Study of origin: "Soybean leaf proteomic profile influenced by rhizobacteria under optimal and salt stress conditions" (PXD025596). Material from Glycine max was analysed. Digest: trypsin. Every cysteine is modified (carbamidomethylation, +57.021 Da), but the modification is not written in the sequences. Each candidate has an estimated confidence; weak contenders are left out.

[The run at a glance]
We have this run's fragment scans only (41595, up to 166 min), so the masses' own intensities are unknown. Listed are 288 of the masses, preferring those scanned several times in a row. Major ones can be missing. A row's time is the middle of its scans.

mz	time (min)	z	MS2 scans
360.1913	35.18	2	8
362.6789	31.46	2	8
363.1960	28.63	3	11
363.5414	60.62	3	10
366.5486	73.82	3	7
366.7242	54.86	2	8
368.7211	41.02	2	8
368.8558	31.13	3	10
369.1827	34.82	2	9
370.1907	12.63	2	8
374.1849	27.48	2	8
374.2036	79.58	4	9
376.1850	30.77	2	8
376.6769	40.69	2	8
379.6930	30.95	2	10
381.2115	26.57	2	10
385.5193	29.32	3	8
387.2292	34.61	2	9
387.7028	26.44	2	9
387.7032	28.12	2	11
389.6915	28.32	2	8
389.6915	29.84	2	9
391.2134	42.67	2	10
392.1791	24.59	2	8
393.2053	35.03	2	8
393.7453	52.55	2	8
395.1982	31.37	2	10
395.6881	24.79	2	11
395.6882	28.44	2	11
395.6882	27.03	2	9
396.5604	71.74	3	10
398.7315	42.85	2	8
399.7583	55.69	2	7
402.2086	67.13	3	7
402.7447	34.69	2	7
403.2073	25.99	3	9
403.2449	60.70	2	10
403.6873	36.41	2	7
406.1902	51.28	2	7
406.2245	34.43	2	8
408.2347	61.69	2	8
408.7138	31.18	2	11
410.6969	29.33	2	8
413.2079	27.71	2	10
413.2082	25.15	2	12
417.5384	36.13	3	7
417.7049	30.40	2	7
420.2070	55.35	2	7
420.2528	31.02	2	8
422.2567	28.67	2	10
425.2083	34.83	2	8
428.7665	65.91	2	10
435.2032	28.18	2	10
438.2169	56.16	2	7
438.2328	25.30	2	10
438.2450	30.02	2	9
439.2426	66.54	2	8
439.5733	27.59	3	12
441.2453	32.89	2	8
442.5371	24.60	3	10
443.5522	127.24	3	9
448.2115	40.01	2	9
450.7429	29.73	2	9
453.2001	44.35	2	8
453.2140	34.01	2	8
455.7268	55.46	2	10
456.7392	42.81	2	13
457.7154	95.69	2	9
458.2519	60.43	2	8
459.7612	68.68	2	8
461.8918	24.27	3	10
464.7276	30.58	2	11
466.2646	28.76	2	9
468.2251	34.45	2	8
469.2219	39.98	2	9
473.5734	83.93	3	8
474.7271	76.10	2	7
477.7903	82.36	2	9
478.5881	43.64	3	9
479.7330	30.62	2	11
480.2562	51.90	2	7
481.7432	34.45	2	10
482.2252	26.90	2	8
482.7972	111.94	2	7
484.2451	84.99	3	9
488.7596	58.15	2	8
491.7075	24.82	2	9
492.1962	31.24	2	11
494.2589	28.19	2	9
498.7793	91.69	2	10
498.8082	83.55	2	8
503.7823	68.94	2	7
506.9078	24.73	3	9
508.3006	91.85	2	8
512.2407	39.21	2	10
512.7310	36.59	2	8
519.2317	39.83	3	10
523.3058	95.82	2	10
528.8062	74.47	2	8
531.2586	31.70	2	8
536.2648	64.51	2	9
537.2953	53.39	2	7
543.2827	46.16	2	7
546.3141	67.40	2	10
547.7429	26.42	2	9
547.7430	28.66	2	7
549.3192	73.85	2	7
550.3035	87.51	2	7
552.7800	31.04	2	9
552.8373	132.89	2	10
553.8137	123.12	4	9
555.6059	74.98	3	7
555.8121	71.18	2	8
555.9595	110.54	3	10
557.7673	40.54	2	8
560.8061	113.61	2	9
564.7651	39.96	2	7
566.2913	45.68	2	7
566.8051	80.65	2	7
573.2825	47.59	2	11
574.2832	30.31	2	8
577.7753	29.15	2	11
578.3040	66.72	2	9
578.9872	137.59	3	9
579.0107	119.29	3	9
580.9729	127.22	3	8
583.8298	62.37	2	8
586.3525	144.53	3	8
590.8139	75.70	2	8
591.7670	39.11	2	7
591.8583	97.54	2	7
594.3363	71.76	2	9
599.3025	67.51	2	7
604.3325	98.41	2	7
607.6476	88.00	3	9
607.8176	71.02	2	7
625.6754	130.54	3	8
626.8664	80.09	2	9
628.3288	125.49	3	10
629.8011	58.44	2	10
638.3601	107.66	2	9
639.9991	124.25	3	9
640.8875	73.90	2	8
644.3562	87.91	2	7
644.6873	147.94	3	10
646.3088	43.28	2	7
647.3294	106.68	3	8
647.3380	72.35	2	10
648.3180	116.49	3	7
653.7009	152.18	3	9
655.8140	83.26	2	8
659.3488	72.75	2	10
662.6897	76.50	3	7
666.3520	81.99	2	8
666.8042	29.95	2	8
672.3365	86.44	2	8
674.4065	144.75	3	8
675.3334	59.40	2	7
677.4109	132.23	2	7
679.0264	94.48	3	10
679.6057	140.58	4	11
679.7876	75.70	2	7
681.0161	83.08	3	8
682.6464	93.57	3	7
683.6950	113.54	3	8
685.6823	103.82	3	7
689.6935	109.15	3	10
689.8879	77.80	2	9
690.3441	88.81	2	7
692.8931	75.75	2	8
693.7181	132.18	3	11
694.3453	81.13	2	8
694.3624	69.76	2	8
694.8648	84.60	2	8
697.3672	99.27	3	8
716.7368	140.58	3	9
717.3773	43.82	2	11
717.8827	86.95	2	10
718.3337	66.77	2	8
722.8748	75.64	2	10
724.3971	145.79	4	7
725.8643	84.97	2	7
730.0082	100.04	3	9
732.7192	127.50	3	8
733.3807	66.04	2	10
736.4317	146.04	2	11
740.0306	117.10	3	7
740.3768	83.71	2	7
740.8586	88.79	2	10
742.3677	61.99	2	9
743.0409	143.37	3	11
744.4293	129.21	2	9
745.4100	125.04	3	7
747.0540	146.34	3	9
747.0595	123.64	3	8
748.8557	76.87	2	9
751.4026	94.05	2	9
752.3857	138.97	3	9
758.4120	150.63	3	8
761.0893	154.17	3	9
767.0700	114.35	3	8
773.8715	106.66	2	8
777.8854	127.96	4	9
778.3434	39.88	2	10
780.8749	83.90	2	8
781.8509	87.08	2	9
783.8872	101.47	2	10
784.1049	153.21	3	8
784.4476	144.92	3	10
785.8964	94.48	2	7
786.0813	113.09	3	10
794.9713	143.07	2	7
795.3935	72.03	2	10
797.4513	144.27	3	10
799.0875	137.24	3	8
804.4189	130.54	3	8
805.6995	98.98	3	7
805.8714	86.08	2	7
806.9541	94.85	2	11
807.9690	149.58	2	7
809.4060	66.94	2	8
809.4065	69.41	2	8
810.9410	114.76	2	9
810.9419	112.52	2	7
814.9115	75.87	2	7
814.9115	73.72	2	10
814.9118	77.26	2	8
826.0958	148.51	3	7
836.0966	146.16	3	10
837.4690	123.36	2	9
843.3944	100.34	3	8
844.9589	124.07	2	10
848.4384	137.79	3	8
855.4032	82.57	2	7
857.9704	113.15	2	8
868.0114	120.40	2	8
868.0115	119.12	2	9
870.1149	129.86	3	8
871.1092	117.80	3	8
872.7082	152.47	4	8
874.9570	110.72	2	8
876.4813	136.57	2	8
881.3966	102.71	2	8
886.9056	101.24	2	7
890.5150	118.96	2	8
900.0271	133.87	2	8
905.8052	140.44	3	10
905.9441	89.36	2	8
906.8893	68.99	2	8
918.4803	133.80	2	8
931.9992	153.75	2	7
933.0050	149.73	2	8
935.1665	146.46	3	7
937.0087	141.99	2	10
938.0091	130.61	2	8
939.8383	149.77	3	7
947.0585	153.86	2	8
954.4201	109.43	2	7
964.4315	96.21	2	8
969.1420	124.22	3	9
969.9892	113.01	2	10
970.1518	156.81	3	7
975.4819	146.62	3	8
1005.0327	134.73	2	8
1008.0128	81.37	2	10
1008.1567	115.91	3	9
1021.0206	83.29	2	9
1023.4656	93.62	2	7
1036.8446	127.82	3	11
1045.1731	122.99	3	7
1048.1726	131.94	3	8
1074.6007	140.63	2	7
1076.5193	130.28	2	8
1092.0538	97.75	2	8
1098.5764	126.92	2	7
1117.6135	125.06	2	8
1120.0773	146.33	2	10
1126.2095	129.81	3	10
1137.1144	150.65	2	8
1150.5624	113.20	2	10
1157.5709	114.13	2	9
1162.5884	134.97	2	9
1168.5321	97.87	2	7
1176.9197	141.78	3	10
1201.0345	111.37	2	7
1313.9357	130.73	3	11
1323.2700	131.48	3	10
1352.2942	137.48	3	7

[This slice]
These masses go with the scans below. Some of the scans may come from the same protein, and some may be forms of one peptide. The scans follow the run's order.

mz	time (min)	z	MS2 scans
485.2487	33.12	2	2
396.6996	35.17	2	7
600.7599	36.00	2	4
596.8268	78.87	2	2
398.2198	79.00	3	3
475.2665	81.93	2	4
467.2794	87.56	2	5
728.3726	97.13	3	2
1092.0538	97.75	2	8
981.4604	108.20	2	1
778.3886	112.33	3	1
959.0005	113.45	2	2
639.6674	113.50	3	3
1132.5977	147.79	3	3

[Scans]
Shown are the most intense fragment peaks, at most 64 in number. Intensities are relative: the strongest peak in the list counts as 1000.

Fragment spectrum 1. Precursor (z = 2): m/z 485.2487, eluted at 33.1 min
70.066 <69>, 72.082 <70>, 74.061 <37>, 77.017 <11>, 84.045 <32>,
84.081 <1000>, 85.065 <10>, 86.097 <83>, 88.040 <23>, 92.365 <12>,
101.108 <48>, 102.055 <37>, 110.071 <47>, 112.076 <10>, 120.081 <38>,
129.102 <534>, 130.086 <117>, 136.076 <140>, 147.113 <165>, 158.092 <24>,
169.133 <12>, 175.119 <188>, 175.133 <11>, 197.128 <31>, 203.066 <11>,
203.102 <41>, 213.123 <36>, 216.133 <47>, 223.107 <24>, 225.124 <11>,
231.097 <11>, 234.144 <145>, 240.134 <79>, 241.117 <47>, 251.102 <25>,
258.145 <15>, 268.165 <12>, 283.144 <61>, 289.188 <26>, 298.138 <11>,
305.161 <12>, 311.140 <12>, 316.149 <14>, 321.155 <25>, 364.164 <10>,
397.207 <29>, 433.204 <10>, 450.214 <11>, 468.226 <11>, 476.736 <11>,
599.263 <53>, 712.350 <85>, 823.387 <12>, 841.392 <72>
Best hit: KEIDSYSK - 99%
Source protein: Plant heme peroxidase family profile domain-containing protein (LOC100795192, A0A0R0GNN3)
Annotated peaks:
84.08 immonium K-17
129.10 y1-18
147.11 y1
234.14 y2
136.08 immonium Y
130.09 y1-17
712.35 y6
86.10 immonium L/I
240.13 b2-18
841.39 y7
599.26 y5
101.11 a1
241.12 b2-17
216.13 y2-18
102.06 immonium E
84.05 immonium E-18
397.21 y3
88.04 immonium D
258.15 b2
316.15 int. IDS
823.39 b7
298.14 int. IDS-18
476.74 p-17^2

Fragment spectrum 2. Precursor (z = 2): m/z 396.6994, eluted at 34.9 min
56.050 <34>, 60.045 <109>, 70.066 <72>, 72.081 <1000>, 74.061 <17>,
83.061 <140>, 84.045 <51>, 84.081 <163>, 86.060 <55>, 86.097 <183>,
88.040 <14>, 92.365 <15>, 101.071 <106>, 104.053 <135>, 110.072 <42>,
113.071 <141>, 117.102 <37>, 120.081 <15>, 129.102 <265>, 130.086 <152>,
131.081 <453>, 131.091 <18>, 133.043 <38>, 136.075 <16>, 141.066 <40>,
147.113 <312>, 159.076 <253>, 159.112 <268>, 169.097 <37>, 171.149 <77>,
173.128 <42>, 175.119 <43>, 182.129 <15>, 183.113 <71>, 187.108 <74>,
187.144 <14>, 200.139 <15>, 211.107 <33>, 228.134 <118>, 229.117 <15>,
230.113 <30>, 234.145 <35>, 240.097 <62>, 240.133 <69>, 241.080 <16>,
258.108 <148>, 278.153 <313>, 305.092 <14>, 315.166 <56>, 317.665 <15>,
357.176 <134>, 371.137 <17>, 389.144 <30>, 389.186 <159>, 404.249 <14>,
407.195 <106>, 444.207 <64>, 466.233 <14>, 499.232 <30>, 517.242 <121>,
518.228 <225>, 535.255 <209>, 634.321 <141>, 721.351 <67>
Best hit: ASVQEMK - 99%
Source protein: Plant heme peroxidase family profile domain-containing protein (LOC100795192, A0A0R0GNN3)
Annotated peaks:
72.08 immonium V
131.08 a2
278.15 y2
147.11 y1
159.11 int. SV-28
129.10 y1-18
159.08 b2
518.23 y4-17
535.26 y4
84.08 immonium K-17
389.19 y3-18
130.09 y1-17
258.11 int. QE
634.32 y5
104.05 immonium M
357.18 int. VQE
517.24 y4-18
228.13 int. VQ
60.05 immonium S
407.20 y3
101.07 immonium Q
187.11 int. SV
240.13 b3-18
721.35 y6
444.21 int. SVQE
240.10 int. QE-18
315.17 int. SVQ
84.05 immonium E-18
141.07 b2-18
169.10 int. SV-18
230.11 int. QE-28
131.09 y1-17 isotope
200.14 int. VQ-28
317.67 y5^2

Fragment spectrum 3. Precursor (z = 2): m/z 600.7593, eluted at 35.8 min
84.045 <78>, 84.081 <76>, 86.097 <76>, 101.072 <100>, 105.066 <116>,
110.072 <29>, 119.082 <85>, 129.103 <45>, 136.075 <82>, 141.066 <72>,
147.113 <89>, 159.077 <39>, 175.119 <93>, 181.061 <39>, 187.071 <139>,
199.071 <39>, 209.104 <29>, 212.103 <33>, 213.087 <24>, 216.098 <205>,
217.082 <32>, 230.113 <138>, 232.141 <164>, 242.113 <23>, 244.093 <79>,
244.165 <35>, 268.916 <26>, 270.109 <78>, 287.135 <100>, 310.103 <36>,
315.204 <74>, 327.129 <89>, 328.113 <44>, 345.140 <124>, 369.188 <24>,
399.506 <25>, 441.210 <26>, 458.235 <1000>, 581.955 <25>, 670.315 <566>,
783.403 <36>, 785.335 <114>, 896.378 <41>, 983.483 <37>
Best hit: ADTQDPDPEGR - 99%
Source protein: Plant heme peroxidase family profile domain-containing protein (LOC100795192, A0A0R0GNN3)
Annotated peaks:
458.24 y4
670.32 y6
216.10 int. QD-28
232.14 y2
187.07 b2
230.11 int. TQ
345.14 int. DTQ
785.34 y7
101.07 immonium Q
287.14 y5^2
175.12 y1
327.13 int. DTQ-18
244.09 int. QD
270.11 b3-18
84.05 immonium E-18
328.11 int. DPD
896.38 y8-17
199.07 int. DT-18
159.08 a2
212.10 int. TQ-18
217.08 int. DT
441.21 y4-17
213.09 int. DP

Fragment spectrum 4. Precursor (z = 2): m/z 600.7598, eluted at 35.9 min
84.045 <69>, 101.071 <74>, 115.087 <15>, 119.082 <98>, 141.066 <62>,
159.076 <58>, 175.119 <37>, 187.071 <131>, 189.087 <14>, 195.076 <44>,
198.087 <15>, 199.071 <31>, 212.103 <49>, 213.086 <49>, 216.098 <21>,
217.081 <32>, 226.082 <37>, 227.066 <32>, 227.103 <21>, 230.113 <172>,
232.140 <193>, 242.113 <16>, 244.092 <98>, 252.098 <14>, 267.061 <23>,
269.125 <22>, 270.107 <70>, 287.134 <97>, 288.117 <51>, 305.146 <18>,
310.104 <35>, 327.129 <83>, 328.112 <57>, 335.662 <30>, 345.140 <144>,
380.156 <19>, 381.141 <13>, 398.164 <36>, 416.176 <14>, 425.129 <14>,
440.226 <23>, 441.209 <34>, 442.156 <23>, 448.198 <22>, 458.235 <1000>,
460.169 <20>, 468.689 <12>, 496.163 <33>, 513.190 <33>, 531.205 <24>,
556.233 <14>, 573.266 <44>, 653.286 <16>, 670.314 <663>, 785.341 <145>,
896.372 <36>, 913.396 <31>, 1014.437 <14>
Same precursor as scan 3 and at about the same time. Shared peaks include scan 3's b2, y1, y2, y4, y5^2, y6 and y7.
Best hit: ADTQDPDPEGR - 99%
Source protein: Plant heme peroxidase family profile domain-containing protein (LOC100795192, A0A0R0GNN3)
Annotated peaks:
458.24 y4
670.31 y6
232.14 y2
230.11 int. TQ
785.34 y7
345.14 int. DTQ
187.07 b2
244.09 int. QD
287.13 y5^2
327.13 int. DTQ-18
101.07 immonium Q
270.11 b3-18
84.05 immonium E-18
159.08 a2
328.11 int. DPD
288.12 b3
213.09 int. DP
212.10 int. TQ-18
573.27 y5
175.12 y1
398.16 b4-18
896.37 y8-17
441.21 y4-17
513.19 b5-18
217.08 int. DT
199.07 int. DT-18
913.40 y8
335.66 y6^2
531.21 b5
440.23 y4-18
448.20 y8-18^2
216.10 int. QD-28
227.10 int. PE
460.17 int. DTQD
653.29 y6-17
556.23 y5-17
189.09 int. DT-28
1014.44 y9
416.18 b4

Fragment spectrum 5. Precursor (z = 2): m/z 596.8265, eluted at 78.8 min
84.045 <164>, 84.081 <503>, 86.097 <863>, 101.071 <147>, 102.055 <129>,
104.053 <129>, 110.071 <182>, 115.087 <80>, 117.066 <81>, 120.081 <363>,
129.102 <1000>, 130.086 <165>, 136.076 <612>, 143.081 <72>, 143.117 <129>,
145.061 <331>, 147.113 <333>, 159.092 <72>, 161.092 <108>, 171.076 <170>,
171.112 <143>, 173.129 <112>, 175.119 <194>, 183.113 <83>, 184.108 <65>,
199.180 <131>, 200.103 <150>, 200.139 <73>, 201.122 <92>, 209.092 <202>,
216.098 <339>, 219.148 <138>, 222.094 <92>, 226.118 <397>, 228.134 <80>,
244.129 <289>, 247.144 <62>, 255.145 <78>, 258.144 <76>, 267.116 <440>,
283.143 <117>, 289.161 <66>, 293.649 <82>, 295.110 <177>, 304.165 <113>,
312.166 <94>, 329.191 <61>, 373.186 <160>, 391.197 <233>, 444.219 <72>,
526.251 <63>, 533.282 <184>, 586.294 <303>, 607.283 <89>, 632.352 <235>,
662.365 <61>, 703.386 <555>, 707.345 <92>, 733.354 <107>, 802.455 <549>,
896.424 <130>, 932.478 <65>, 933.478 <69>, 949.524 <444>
Best hit: DKFVAVGFGPR - 99%
Source protein: Plant heme peroxidase family profile domain-containing protein (LOC100795192, A0A0R0GNN3)
Annotated peaks:
703.39 y7
802.46 y8
84.08 immonium K-17
949.52 y9
226.12 b2-18
120.08 immonium F
244.13 b2
632.35 y6
391.20 b3
175.12 y1
533.28 y5
373.19 b3-18
304.17 int. VGF
312.17 y3-17
228.13 int. AVG
255.15 y2-17
329.19 y3

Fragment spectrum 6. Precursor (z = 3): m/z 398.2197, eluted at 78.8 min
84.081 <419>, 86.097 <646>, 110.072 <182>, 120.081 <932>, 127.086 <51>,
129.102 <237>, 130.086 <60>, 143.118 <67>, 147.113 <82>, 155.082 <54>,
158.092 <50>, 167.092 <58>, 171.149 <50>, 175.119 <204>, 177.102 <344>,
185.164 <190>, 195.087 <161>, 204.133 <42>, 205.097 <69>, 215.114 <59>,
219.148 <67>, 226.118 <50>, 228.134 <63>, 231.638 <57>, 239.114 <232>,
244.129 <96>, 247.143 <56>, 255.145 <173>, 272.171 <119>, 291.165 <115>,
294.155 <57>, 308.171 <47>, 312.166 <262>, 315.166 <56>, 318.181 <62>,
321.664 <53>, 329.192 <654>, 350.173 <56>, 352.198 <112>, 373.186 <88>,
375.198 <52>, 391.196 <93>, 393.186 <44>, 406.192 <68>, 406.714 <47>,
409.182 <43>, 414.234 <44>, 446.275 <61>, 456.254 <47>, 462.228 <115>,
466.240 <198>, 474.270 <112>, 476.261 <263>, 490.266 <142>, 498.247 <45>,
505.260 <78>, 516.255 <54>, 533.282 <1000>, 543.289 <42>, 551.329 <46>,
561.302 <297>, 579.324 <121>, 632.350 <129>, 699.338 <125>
Same neutral mass as scan 5, in a different charge state and at about the same time. Recurring here: scan 5's b2, b3, y1, y3, y5 and y6.
Best hit: DKFVAVGFGPR - 99%
Source protein: Plant heme peroxidase family profile domain-containing protein (LOC100795192, A0A0R0GNN3)
Annotated peaks:
533.28 y5
120.08 immonium F
329.19 y3
84.08 immonium K-17
177.10 int. GF-28
561.30 b5
476.26 y4
312.17 y3-17
175.12 y1
255.15 y2-17
490.27 b4
632.35 y6
272.17 y2
352.20 y7^2
244.13 b2
391.20 b3
373.19 b3-18
205.10 int. GF
219.15 int. FV-28
228.13 int. AVG
318.18 int. FVA
446.28 int. KFVA
247.14 int. FV
155.08 int. GP
516.26 y5-17
127.09 int. GP-28
226.12 b2-18
158.09 y1-17
543.29 b5-18

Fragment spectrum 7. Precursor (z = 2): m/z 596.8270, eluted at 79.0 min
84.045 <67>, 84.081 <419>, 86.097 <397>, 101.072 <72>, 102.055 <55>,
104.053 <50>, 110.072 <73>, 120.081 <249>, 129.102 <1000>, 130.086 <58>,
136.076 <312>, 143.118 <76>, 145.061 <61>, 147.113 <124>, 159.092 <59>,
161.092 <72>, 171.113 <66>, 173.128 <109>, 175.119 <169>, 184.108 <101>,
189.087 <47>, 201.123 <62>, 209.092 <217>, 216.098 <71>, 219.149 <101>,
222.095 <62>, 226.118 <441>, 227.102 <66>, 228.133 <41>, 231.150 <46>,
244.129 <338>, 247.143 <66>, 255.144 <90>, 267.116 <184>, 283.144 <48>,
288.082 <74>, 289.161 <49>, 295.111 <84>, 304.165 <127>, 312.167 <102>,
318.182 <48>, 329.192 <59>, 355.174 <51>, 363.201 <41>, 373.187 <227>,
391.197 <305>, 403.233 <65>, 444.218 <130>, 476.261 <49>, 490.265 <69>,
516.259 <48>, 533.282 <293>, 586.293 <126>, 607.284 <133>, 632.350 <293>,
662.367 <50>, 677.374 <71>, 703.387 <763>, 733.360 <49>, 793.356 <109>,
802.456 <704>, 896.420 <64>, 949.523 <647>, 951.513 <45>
The same precursor as scan 5 and at about the same time. Recurring here: that scan's b3, y1, y3, y5, y6, y7, y8 and y9.
Best hit: DKFVAVGFGPR - 99%
Source protein: Plant heme peroxidase family profile domain-containing protein (LOC100795192, A0A0R0GNN3)
Annotated peaks:
703.39 y7
802.46 y8
949.52 y9
226.12 b2-18
84.08 immonium K-17
244.13 b2
391.20 b3
533.28 y5
632.35 y6
120.08 immonium F
373.19 b3-18
175.12 y1
304.17 int. VGF
312.17 y3-17
219.15 int. FV-28
255.14 y2-17
143.12 int. VA-28
490.27 b4
227.10 b2-17
247.14 int. FV
171.11 int. VA
329.19 y3
476.26 y4
516.26 y5-17
318.18 int. FVA
228.13 int. AVG
363.20 a3

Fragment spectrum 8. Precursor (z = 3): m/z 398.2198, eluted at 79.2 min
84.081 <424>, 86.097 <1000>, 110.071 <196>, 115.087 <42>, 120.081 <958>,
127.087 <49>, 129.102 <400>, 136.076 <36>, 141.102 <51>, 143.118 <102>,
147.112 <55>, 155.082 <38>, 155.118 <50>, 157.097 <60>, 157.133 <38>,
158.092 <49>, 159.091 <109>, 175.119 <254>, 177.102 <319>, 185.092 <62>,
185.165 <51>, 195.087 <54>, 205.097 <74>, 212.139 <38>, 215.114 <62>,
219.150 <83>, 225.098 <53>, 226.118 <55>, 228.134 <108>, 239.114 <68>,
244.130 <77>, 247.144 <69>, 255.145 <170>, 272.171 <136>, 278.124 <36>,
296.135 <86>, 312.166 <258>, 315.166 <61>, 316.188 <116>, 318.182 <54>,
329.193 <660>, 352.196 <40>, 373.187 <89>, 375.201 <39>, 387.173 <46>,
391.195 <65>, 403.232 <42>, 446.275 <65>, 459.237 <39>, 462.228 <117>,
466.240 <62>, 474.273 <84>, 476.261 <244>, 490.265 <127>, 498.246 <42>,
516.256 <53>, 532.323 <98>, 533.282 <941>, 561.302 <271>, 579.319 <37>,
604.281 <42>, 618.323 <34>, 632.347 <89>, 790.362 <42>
Same precursor as scan 6 and at about the same time. Recurring here: that scan's b5, y1, y2, y3, y4, y5, y6 and y7^2.
Best hit: DKFVAVGFGPR - 99%
Source protein: Plant heme peroxidase family profile domain-containing protein (LOC100795192, A0A0R0GNN3)
Annotated peaks:
120.08 immonium F
533.28 y5
329.19 y3
84.08 immonium K-17
129.10 int. VG-28
177.10 int. GF-28
561.30 b5
312.17 y3-17
175.12 y1
476.26 y4
255.15 y2-17
272.17 y2
490.27 b4
228.13 int. AVG
373.19 b3-18
632.35 y6
219.15 int. FV-28
244.13 b2
205.10 int. GF
247.14 int. FV
446.28 int. KFVA
391.20 b3
157.10 int. VG
226.12 b2-18
318.18 int. FVA
516.26 y5-17
158.09 y1-17
127.09 int. GP-28
352.20 y7^2
375.20 int. AVGF
459.24 y4-17
155.08 int. GP

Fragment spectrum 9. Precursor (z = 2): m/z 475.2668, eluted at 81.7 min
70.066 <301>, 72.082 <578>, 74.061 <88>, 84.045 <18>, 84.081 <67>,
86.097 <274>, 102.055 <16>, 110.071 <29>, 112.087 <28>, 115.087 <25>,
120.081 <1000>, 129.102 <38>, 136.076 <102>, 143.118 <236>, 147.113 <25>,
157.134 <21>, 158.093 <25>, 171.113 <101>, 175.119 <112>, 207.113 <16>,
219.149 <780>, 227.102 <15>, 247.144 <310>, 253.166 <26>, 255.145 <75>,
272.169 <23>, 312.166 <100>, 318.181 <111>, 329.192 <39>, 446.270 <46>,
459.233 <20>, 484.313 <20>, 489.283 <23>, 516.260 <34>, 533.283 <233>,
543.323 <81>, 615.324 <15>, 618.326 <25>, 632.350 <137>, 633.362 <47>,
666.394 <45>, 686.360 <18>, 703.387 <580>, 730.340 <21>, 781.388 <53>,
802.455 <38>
Compared with scan 6, the neutral mass is about 243.12 Da lighter. Shared peaks include scan 6's y1, y2, y3, y5 and y6. Moved by the same mass: that scan's b4 to 247.14 (b2 here), b5 to 318.18 (b3 here).
Best hit: FVAVGFGPR - 99%
Source protein: Plant heme peroxidase family profile domain-containing protein (LOC100795192, A0A0R0GNN3)
Annotated peaks:
120.08 immonium F
219.15 a2
703.39 y7
72.08 immonium V
247.14 b2
70.07 immonium P
143.12 int. VA-28
533.28 y5
632.35 y6
175.12 y1
318.18 b3
171.11 int. VA
312.17 y3-17
255.15 y2-17
329.19 y3
802.46 y8
516.26 y5-17
112.09 immonium R-17
158.09 y1-17
272.17 y2
459.23 y4-17
686.36 y7-17
615.32 y6-17

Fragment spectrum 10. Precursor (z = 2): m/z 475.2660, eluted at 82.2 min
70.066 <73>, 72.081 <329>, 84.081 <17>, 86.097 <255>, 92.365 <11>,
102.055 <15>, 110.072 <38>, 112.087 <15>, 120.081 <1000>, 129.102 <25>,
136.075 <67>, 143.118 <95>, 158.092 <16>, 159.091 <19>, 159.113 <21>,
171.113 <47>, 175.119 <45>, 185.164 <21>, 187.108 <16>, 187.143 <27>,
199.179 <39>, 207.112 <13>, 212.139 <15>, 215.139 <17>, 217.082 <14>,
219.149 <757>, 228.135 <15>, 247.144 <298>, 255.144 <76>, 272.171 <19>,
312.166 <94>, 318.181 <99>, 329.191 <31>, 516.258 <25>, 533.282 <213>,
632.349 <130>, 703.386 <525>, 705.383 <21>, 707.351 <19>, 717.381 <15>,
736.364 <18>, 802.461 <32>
Same precursor as scan 9 and at about the same time. Shared peaks include scan 9's b3, y1, y2, y3, y5, y6, y7 and y8.
Best hit: FVAVGFGPR - 99%
Source protein: Plant heme peroxidase family profile domain-containing protein (LOC100795192, A0A0R0GNN3)
Annotated peaks:
120.08 immonium F
219.15 a2
703.39 y7
72.08 immonium V
247.14 b2
533.28 y5
632.35 y6
318.18 b3
143.12 int. VA-28
312.17 y3-17
255.14 y2-17
70.07 immonium P
171.11 int. VA
175.12 y1
802.46 y8
329.19 y3
516.26 y5-17
272.17 y2
158.09 y1-17
112.09 immonium R-17
228.14 int. AVG

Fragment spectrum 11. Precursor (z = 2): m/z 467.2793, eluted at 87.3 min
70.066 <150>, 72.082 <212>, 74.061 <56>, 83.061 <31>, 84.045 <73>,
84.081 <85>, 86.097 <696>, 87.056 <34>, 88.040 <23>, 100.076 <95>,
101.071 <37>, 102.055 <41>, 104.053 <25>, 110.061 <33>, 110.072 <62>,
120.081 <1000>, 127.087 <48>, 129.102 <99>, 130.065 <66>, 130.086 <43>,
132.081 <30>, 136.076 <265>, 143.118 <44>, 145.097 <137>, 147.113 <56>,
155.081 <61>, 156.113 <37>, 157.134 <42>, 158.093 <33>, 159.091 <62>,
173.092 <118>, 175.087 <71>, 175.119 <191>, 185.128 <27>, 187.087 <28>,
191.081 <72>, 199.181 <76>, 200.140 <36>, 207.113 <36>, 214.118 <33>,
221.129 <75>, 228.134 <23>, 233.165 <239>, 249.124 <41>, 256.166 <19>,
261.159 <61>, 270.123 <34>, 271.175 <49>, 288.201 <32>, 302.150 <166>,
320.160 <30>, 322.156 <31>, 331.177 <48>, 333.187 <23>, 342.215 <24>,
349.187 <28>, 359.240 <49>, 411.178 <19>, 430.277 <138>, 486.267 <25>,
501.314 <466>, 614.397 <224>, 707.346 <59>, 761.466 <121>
Best hit: ATFLAAAIR - 99%
Source protein: Plant heme peroxidase family profile domain-containing protein (LOC100795192, A0A0R0GNN3)
Annotated peaks:
120.08 immonium F
86.10 immonium L/I
501.31 y5
233.17 int. FL-28
614.40 y6
175.12 y1
302.15 b3-18
430.28 y4
145.10 a2
761.47 y7
173.09 b2
221.13 int. TF-28
261.16 int. FL
155.08 b2-18
74.06 immonium T
359.24 y3
271.18 y2-17
157.13 int. LA-28
249.12 int. TF
158.09 y1-17
214.12 int. AAA
288.20 y2
320.16 b3
185.13 int. LA
486.27 b5-18
342.22 y3-17
256.17 int. LAA

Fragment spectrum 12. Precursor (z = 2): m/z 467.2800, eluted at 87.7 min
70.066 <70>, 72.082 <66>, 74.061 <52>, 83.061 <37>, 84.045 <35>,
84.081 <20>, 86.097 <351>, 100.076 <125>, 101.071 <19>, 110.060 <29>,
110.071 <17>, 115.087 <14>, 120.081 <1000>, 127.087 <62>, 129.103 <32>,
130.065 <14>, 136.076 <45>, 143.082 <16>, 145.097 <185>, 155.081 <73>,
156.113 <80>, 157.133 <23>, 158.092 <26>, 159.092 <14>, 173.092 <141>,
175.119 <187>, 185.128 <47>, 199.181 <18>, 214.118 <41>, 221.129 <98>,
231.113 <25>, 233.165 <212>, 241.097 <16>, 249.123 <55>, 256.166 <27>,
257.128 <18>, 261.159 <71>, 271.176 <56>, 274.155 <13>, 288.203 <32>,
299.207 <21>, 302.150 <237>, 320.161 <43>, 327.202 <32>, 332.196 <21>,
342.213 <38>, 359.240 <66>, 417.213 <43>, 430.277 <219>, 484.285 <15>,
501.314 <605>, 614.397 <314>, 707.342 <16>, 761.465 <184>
Same precursor as scan 11 and at about the same time. Recurring here: scan 11's b3, y1, y2, y3, y4, y5, y6 and y7.
Best hit: ATFLAAAIR - 99%
Source protein: Plant heme peroxidase family profile domain-containing protein (LOC100795192, A0A0R0GNN3)
Annotated peaks:
120.08 immonium F
501.31 y5
86.10 immonium L/I
614.40 y6
302.15 b3-18
430.28 y4
233.17 int. FL-28
175.12 y1
145.10 a2
761.47 y7
173.09 b2
221.13 int. TF-28
155.08 b2-18
261.16 int. FL
359.24 y3
271.18 y2-17
249.12 int. TF
74.06 immonium T
185.13 int. LA
320.16 b3
214.12 int. AAA
342.21 y3-17
288.20 y2
327.20 int. LAAA
256.17 int. LAA
158.09 y1-17
231.11 int. TF-18
157.13 int. LA-28
332.20 int. FLA
143.08 int. AA
484.29 y5-17
115.09 int. AA-28

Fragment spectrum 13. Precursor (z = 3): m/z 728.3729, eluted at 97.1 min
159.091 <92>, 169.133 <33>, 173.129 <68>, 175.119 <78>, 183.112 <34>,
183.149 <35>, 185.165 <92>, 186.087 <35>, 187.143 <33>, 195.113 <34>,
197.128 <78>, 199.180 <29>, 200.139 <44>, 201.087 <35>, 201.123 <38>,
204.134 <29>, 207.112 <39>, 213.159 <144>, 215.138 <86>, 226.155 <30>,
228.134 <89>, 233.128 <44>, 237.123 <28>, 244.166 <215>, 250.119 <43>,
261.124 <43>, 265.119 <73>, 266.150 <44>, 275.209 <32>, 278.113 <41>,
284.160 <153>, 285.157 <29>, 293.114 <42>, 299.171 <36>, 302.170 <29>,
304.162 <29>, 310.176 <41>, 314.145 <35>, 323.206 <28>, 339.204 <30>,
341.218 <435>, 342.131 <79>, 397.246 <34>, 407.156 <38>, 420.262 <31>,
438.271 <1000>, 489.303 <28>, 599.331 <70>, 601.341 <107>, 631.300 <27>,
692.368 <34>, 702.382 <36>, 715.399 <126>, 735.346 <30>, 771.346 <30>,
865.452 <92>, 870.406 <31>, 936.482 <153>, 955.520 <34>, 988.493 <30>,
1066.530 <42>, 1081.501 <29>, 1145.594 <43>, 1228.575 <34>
Best hit: LSTLGQQINYEAYTYPPPK - 99%
Source protein: Plant heme peroxidase family profile domain-containing protein (LOC100795192, A0A0R0GNN3)
Annotated peaks:
438.27 y4
341.22 y3
244.17 y2
284.16 b3-18
936.48 y8
865.45 y7
228.13 int. IN
215.14 int. TL
197.13 int. TL-18
265.12 int. YT
173.13 a2
200.14 int. IN-28
233.13 int. YP-28
250.12 int. NY-28
261.12 int. YP
293.11 int. YE
278.11 int. NY
201.12 b2
407.16 int. NYE
299.17 int. LGQ
702.38 y6
186.09 int. GQ
314.15 int. GQQ
201.09 int. EA
183.11 b2-18
397.25 b4-18
955.52 b9
195.11 int. PP
187.14 int. TL-28
420.26 y4-18
226.16 y2-18
302.17 b3
237.12 int. YT-28
323.21 y3-18

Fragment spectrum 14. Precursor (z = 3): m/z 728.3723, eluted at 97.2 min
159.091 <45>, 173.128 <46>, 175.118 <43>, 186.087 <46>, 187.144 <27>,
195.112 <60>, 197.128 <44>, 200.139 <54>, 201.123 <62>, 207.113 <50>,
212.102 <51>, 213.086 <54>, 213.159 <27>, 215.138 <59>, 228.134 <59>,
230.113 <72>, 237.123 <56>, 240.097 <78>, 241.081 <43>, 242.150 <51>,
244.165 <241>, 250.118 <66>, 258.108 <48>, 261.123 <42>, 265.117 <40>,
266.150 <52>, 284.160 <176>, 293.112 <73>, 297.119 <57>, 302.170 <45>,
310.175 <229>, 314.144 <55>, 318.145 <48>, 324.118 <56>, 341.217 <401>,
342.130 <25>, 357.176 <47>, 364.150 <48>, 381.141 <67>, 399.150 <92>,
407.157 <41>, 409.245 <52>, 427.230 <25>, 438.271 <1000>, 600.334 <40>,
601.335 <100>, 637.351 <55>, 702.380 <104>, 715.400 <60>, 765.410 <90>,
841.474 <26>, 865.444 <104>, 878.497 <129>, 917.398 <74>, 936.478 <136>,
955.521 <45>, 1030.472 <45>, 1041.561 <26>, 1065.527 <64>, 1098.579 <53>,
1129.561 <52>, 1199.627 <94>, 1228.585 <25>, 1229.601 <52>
The same precursor as scan 13 and at about the same time. The peaks in common include scan 13's b3, b9, y2, y3, y4, y6, y7 and y8.
Best hit: LSTLGQQINYEAYTYPPPK - 99%
Source protein: Plant heme peroxidase family profile domain-containing protein (LOC100795192, A0A0R0GNN3)
Annotated peaks:
438.27 y4
341.22 y3
244.17 y2
284.16 b3-18
936.48 y8
702.38 y6
865.44 y7
601.34 y5
293.11 int. YE
1065.53 y9
201.12 b2
195.11 int. PP
228.13 int. IN
215.14 int. TL
237.12 int. YT-28
314.14 int. GQQ
200.14 int. IN-28
242.15 int. QI
364.15 int. YEA
173.13 a2
186.09 int. GQ
302.17 b3
955.52 b9
197.13 int. TL-18
261.12 int. YP
407.16 int. NYE
600.33 b6
265.12 int. YT
187.14 int. TL-28
841.47 b8
1228.59 y10
427.23 int. LGQQ
Looks chimeric with: QETGYLQDLVYK (2+, m/z 728.87): b2 258.11, y2 310.18, y3 409.25, y5 637.35, y6 765.41, y7 878.50, y8 1041.56, y9 1098.58, y10 1199.63

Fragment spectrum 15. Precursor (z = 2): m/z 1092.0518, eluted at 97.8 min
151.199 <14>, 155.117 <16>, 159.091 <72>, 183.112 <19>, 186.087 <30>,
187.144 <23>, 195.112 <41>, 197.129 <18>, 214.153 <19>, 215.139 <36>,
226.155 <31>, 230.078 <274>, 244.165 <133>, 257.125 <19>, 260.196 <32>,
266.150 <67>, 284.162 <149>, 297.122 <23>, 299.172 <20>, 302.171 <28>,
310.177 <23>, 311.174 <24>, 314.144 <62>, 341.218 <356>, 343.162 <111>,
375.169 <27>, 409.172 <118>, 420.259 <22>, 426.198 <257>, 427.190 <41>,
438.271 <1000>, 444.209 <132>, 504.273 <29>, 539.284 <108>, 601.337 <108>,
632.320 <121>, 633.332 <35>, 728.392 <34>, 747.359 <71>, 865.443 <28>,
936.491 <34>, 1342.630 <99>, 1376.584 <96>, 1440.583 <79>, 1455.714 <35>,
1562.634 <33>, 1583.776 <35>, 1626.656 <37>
The same neutral mass as scan 14, in a different charge state. Shared peaks include scan 14's b3, y2, y3, y4, y5, y7 and y8.
Best hit: LSTLGQQINYEAYTYPPPK - 99%
Source protein: Plant heme peroxidase family profile domain-containing protein (LOC100795192, A0A0R0GNN3)
Annotated peaks:
438.27 y4
341.22 y3
284.16 b3-18
244.17 y2
601.34 y5
1342.63 y11
314.14 int. GQQ
195.11 int. PP
215.14 int. TL
1583.78 y13
1455.71 y12
728.39 b7
936.49 y8
226.16 y2-18
186.09 int. GQ
865.44 y7
302.17 b3
187.14 int. TL-28
420.26 y4-18
299.17 int. LGQ
183.11 b2-18
257.13 int. QQ
197.13 int. TL-18
Looks chimeric with: DNLTLWTSDM[Oxidation]QDDGADEIK (2+, m/z 1091.98): b2 230.08, y2 260.20, b3 343.16, b4 444.21, y6 632.32, y13 1440.58, y14 1626.66

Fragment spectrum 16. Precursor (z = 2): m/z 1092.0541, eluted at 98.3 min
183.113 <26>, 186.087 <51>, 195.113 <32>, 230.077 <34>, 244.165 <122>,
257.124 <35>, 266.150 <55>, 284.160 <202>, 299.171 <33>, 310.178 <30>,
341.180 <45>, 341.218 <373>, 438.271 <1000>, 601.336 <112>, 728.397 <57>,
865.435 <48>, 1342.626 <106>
The same neutral mass as scan 14, in a different charge state. Shared peaks include that scan's y2, y3, y4, y5 and y7.
Best hit: LSTLGQQINYEAYTYPPPK - 90%
Source protein: Plant heme peroxidase family profile domain-containing protein (LOC100795192, A0A0R0GNN3)
Annotated peaks:
438.27 y4
341.22 y3
284.16 b3-18
244.17 y2
601.34 y5
1342.63 y11
728.40 b7
186.09 int. GQ
865.44 y7
257.12 int. QQ
299.17 int. LGQ
195.11 int. PP
183.11 b2-18

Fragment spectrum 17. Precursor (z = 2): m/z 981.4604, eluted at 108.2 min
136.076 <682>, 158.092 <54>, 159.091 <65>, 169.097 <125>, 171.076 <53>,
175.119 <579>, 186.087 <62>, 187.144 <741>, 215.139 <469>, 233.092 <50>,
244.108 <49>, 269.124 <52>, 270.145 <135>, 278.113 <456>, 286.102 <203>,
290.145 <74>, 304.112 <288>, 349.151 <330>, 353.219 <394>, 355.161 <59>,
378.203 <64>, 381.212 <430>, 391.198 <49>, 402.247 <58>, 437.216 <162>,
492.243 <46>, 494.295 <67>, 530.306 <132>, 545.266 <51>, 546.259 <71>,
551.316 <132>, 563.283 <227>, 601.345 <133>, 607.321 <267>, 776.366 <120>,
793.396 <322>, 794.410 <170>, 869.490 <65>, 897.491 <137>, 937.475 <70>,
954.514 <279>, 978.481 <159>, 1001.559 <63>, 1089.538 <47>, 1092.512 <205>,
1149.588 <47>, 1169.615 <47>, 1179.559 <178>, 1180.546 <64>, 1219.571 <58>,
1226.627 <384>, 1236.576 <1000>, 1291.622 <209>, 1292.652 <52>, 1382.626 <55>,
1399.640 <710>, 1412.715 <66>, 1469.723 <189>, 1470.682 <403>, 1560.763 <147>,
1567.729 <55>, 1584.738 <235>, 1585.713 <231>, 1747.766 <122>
Best hit: TLYNAYGSNGQWGLFDR - 99%
Source protein: Plant heme peroxidase family profile domain-containing protein (LOC100795192, A0A0R0GNN3)
Annotated peaks:
1236.58 y11
187.14 a2
1399.64 y12
136.08 immonium Y
175.12 y1
215.14 b2
278.11 int. YN
1470.68 y13
349.15 int. YNA
793.40 y6
607.32 y5
1584.74 y14
563.28 b5
1092.51 y9
1179.56 y10
437.22 y3
978.48 y8
1747.77 y15
776.37 y6-17
290.15 y2
546.26 b5-17
159.09 immonium W
378.20 b3
186.09 int. NA
1382.63 y12-17
158.09 y1-17
545.27 b5-18
391.20 int. LYN
244.11 int. WG
492.24 b4

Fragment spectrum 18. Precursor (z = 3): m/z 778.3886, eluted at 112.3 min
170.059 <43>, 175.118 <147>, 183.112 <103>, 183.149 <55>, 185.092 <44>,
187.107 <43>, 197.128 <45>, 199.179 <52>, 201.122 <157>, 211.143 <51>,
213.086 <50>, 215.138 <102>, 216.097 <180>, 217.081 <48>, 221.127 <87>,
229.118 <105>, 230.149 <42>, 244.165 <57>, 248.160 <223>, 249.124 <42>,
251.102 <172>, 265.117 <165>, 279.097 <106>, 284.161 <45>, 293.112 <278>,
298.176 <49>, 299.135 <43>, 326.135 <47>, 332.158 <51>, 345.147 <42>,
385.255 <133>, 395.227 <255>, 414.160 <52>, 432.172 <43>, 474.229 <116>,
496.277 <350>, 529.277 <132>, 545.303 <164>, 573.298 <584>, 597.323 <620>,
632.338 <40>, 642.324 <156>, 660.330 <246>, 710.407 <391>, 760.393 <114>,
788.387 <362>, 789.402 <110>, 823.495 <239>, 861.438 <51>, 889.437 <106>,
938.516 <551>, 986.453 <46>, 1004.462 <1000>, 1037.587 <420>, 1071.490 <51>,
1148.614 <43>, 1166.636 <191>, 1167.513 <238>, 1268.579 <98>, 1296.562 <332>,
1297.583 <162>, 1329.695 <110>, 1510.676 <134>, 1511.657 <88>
Best hit: SRETVSQTDYEVDLITTFTK - 99%
Source protein: Plant heme peroxidase family profile domain-containing protein (LOC100795192, A0A0R0GNN3)
Annotated peaks:
1004.46 b9
597.32 y5
573.30 b5
938.52 y8
1037.59 y9
710.41 y6
788.39 b7
496.28 y4
1296.56 b11
293.11 int. YE
395.23 y3
660.33 b6
823.50 y7
1167.51 b10
248.16 y2
1166.64 y10
216.10 int. SQ
251.10 int. DY-28
265.12 int. YE-28
545.30 a5
201.12 int. TV
642.32 b6-18
1510.68 b13
474.23 b4
760.39 a7
1329.70 y11
279.10 int. DY
889.44 b8
229.12 int. EV
183.11 int. TV-18
215.14 int. IT
1268.58 a11
221.13 int. TF-28
861.44 a8
217.08 int. TD
986.45 b9-18
197.13 int. IT-18
432.17 int. SQTD
187.11 int. VS
1148.61 y10-18
230.15 y2-18
249.12 int. TF
632.34 a6

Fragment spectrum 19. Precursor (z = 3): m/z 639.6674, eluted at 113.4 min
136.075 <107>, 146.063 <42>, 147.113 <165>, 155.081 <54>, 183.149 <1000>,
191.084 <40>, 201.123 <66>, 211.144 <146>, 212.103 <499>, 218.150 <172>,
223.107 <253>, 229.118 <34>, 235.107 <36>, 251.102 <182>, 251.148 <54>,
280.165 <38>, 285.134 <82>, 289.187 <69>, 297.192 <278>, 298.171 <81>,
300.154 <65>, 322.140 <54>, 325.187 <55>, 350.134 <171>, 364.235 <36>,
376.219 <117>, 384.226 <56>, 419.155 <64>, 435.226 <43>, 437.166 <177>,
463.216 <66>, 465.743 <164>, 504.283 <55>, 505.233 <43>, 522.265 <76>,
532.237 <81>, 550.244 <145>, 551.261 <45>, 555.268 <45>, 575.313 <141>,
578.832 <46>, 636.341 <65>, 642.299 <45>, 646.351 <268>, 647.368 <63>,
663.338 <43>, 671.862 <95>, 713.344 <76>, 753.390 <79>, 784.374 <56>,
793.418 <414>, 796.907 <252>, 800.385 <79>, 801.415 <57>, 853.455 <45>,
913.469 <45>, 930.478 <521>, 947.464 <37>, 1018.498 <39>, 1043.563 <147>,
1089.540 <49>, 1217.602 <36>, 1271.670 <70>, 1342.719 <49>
Best hit: GGPISYADLIHFAAQSAAK - 99%
Source protein: Plant heme peroxidase family profile domain-containing protein (LOC100795192, A0A0R0GNN3)
Annotated peaks:
183.15 int. PI-28
930.48 y9
212.10 b3
793.42 y8
297.19 a4
646.35 y7
223.11 int. SY-28
796.91 y15^2
251.10 int. SY
437.17 int. SYAD
218.15 y2
350.13 int. YAD
147.11 y1
465.74 y9^2
1043.56 y10
211.14 int. PI
575.31 y6
376.22 y4
136.08 immonium Y
671.86 y13^2
285.13 int. HF
753.39 y14^2
1271.67 y12
289.19 y3
463.22 int. YADL
201.12 y2-17
636.34 y12^2
300.15 int. ADL
325.19 b4
251.15 int. IH
155.08 int. GP
322.14 int. SYA
1342.72 y13
578.83 y11^2
853.46 y16^2
435.23 int. ISYA
235.11 int. YA
364.24 int. LIH
229.12 int. DL

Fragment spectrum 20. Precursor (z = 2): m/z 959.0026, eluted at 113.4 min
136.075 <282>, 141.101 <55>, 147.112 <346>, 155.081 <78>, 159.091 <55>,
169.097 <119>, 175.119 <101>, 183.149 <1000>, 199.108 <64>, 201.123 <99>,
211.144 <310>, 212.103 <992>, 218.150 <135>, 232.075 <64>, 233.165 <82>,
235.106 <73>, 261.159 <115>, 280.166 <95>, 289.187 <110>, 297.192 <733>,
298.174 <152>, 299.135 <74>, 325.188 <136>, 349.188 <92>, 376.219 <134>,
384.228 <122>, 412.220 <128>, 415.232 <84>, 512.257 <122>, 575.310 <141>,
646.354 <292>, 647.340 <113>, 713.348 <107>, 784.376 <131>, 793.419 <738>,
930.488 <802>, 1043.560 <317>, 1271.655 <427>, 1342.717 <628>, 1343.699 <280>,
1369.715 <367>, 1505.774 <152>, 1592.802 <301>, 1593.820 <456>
The same neutral mass as scan 19, at another charge and at about the same time. The peaks in common include scan 19's y3, y4, y6, y7, y8, y9, y10 and y13.
Best hit: GGPISYADLIHFAAQSAAK - 90%
Source protein: Plant heme peroxidase family profile domain-containing protein (LOC100795192, A0A0R0GNN3)
Annotated peaks:
183.15 int. PI-28
212.10 b3
930.49 y9
793.42 y8
297.19 a4
1342.72 y13
1271.66 b12
147.11 y1
1043.56 y10
211.14 int. PI
1592.80 y15
646.35 y7
136.08 immonium Y
298.17 int. PIS
1505.77 y14
575.31 y6
325.19 b4
218.15 y2
376.22 y4
412.22 b5
289.19 y3
201.12 y2-17
280.17 int. PIS-18
155.08 int. GP
235.11 int. YA

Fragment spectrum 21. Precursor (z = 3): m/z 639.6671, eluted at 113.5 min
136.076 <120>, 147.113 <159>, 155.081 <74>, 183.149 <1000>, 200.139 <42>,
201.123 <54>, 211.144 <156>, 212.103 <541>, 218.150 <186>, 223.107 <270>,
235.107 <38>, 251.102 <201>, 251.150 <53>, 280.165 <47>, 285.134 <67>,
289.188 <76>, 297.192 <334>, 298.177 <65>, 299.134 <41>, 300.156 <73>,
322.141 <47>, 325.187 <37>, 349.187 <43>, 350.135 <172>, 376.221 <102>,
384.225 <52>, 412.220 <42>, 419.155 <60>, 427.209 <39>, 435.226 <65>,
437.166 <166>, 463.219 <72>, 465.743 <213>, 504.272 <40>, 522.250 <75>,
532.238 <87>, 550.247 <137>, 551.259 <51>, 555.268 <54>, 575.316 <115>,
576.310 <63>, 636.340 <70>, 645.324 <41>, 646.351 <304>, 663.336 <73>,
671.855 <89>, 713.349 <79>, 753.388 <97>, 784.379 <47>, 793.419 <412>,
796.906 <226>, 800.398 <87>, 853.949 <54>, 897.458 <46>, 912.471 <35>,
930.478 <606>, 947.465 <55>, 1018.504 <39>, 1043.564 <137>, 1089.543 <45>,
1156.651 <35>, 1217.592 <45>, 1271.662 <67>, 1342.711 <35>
Same precursor as scan 19 and at about the same time. The peaks in common include that scan's y8, y9, y9^2, y10, y12^2, y13, y14^2 and y15^2.
Best hit: GGPISYADLIHFAAQSAAK - 99%
Source protein: Plant heme peroxidase family profile domain-containing protein (LOC100795192, A0A0R0GNN3)
Annotated peaks:
183.15 int. PI-28
930.48 y9
212.10 b3
793.42 y8
297.19 a4
646.35 y7
223.11 int. SY-28
796.91 y15^2
465.74 y9^2
251.10 int. SY
218.15 y2
350.14 int. YAD
437.17 int. SYAD
147.11 y1
211.14 int. PI
1043.56 y10
136.08 immonium Y
575.32 y6
376.22 y4
753.39 y14^2
289.19 y3
155.08 int. GP
300.16 int. ADL
463.22 int. YADL
636.34 y12^2
285.13 int. HF
435.23 int. ISYA
298.18 int. PIS
201.12 y2-17
251.15 int. IH
384.23 a5
322.14 int. SYA
280.17 int. PIS-18
200.14 y2-18
412.22 b5
504.27 y5
427.21 int. HFAA
235.11 int. YA
325.19 b4
912.47 y9-18
1342.71 y13
1156.65 y11

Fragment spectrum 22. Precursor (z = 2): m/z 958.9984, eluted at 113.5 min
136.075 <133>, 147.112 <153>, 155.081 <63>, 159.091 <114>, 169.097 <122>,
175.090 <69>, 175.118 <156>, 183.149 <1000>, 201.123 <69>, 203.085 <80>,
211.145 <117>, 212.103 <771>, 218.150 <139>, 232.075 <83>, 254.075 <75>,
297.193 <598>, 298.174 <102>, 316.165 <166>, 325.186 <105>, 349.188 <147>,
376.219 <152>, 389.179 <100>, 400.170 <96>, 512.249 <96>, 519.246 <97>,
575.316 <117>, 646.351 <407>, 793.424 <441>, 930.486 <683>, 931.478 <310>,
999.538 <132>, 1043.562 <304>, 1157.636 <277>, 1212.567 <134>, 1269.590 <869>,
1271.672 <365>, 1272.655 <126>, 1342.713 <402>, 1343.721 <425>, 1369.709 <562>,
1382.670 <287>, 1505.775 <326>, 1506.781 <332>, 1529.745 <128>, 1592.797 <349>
Same neutral mass as scan 19, at another charge and at about the same time. Recurring here: scan 19's y4, y6, y7, y8, y9, y10, y12 and y13.
Best hit: GGPISYADLIHFAAQSAAK - 99%
Source protein: Plant heme peroxidase family profile domain-containing protein (LOC100795192, A0A0R0GNN3)
Annotated peaks:
183.15 int. PI-28
212.10 b3
930.49 y9
297.19 a4
793.42 y8
1343.72 y13 isotope
646.35 y7
1342.71 y13
1271.67 y12
1592.80 y15
1506.78 y14 isotope
1505.78 y14
1043.56 y10
147.11 y1
376.22 y4
218.15 y2
136.08 immonium Y
211.15 int. PI
575.32 y6
325.19 b4
298.17 int. PIS
201.12 y2-17
155.08 int. GP

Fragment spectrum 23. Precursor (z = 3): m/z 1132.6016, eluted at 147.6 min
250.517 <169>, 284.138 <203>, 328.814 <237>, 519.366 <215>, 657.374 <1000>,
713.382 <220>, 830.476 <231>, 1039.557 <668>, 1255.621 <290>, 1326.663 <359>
Best hit: QLAVLSAFLGPDQTATETLLATDPDVAPWVQK - 60%
Source protein: Plant heme peroxidase family profile domain-containing protein (LOC100795192, A0A0R0GNN3), if the peptide is right
Annotated peaks:
657.37 y5
1039.56 y9
1326.66 y12
1255.62 y11
830.48 b8
284.14 int. PW

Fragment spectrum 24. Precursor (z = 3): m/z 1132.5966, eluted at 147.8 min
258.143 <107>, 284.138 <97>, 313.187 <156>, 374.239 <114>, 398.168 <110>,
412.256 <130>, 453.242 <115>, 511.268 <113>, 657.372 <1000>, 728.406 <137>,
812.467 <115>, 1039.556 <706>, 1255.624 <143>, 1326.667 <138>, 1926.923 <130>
Best hit: QLAVLSAFLGPDQTATETLLATDPDVAPWVQK - 90%
Source protein: Plant heme peroxidase family profile domain-containing protein (LOC100795192, A0A0R0GNN3)
Annotated peaks:
657.37 y5
1039.56 y9
313.19 b3
1255.62 y11
1326.67 y12
728.41 y6
412.26 b4
812.47 b8-18
374.24 y3
511.27 int. PWVQ
398.17 int. GPDQ
258.14 y2-17
284.14 int. PW

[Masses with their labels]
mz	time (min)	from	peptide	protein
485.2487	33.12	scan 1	KEIDSYSK	Plant heme peroxidase family profile domain-containing protein (A0A0R0GNN3)
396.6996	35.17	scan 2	ASVQEMK	Plant heme peroxidase family profile domain-containing protein (A0A0R0GNN3)
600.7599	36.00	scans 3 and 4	ADTQDPDPEGR	Plant heme peroxidase family profile domain-containing protein (A0A0R0GNN3)
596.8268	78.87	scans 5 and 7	DKFVAVGFGPR	Plant heme peroxidase family profile domain-containing protein (A0A0R0GNN3)
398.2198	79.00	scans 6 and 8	DKFVAVGFGPR	Plant heme peroxidase family profile domain-containing protein (A0A0R0GNN3)
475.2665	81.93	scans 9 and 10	FVAVGFGPR	Plant heme peroxidase family profile domain-containing protein (A0A0R0GNN3)
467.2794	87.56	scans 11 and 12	ATFLAAAIR	Plant heme peroxidase family profile domain-containing protein (A0A0R0GNN3)
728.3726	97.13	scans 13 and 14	LSTLGQQINYEAYTYPPPK	Plant heme peroxidase family profile domain-containing protein (A0A0R0GNN3)
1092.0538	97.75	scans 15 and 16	LSTLGQQINYEAYTYPPPK	Plant heme peroxidase family profile domain-containing protein (A0A0R0GNN3)
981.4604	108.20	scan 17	TLYNAYGSNGQWGLFDR	Plant heme peroxidase family profile domain-containing protein (A0A0R0GNN3)
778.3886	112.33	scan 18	SRETVSQTDYEVDLITTFTK	Plant heme peroxidase family profile domain-containing protein (A0A0R0GNN3)
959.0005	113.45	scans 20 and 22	GGPISYADLIHFAAQSAAK	Plant heme peroxidase family profile domain-containing protein (A0A0R0GNN3)
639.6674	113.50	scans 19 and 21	GGPISYADLIHFAAQSAAK	Plant heme peroxidase family profile domain-containing protein (A0A0R0GNN3)
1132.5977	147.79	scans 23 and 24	QLAVLSAFLGPDQTATETLLATDPDVAPWVQK	Plant heme peroxidase family profile domain-containing protein (A0A0R0GNN3)

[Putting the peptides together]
- Scans 1, 2, 3, 4, 5, 6, 7, 8, 9, 10, 11, 12, 13, 14, 15, 16, 17, 18, 19, 20, 21, 22 and 24: 11 peptides of Plant heme peroxidase family profile domain-containing protein (LOC100795192, A0A0R0GNN3). These scans cover residues 164-199, 210-226, 231-241, 248-297 and 301-339 of its 347 residues. Scan 23 may belong here too.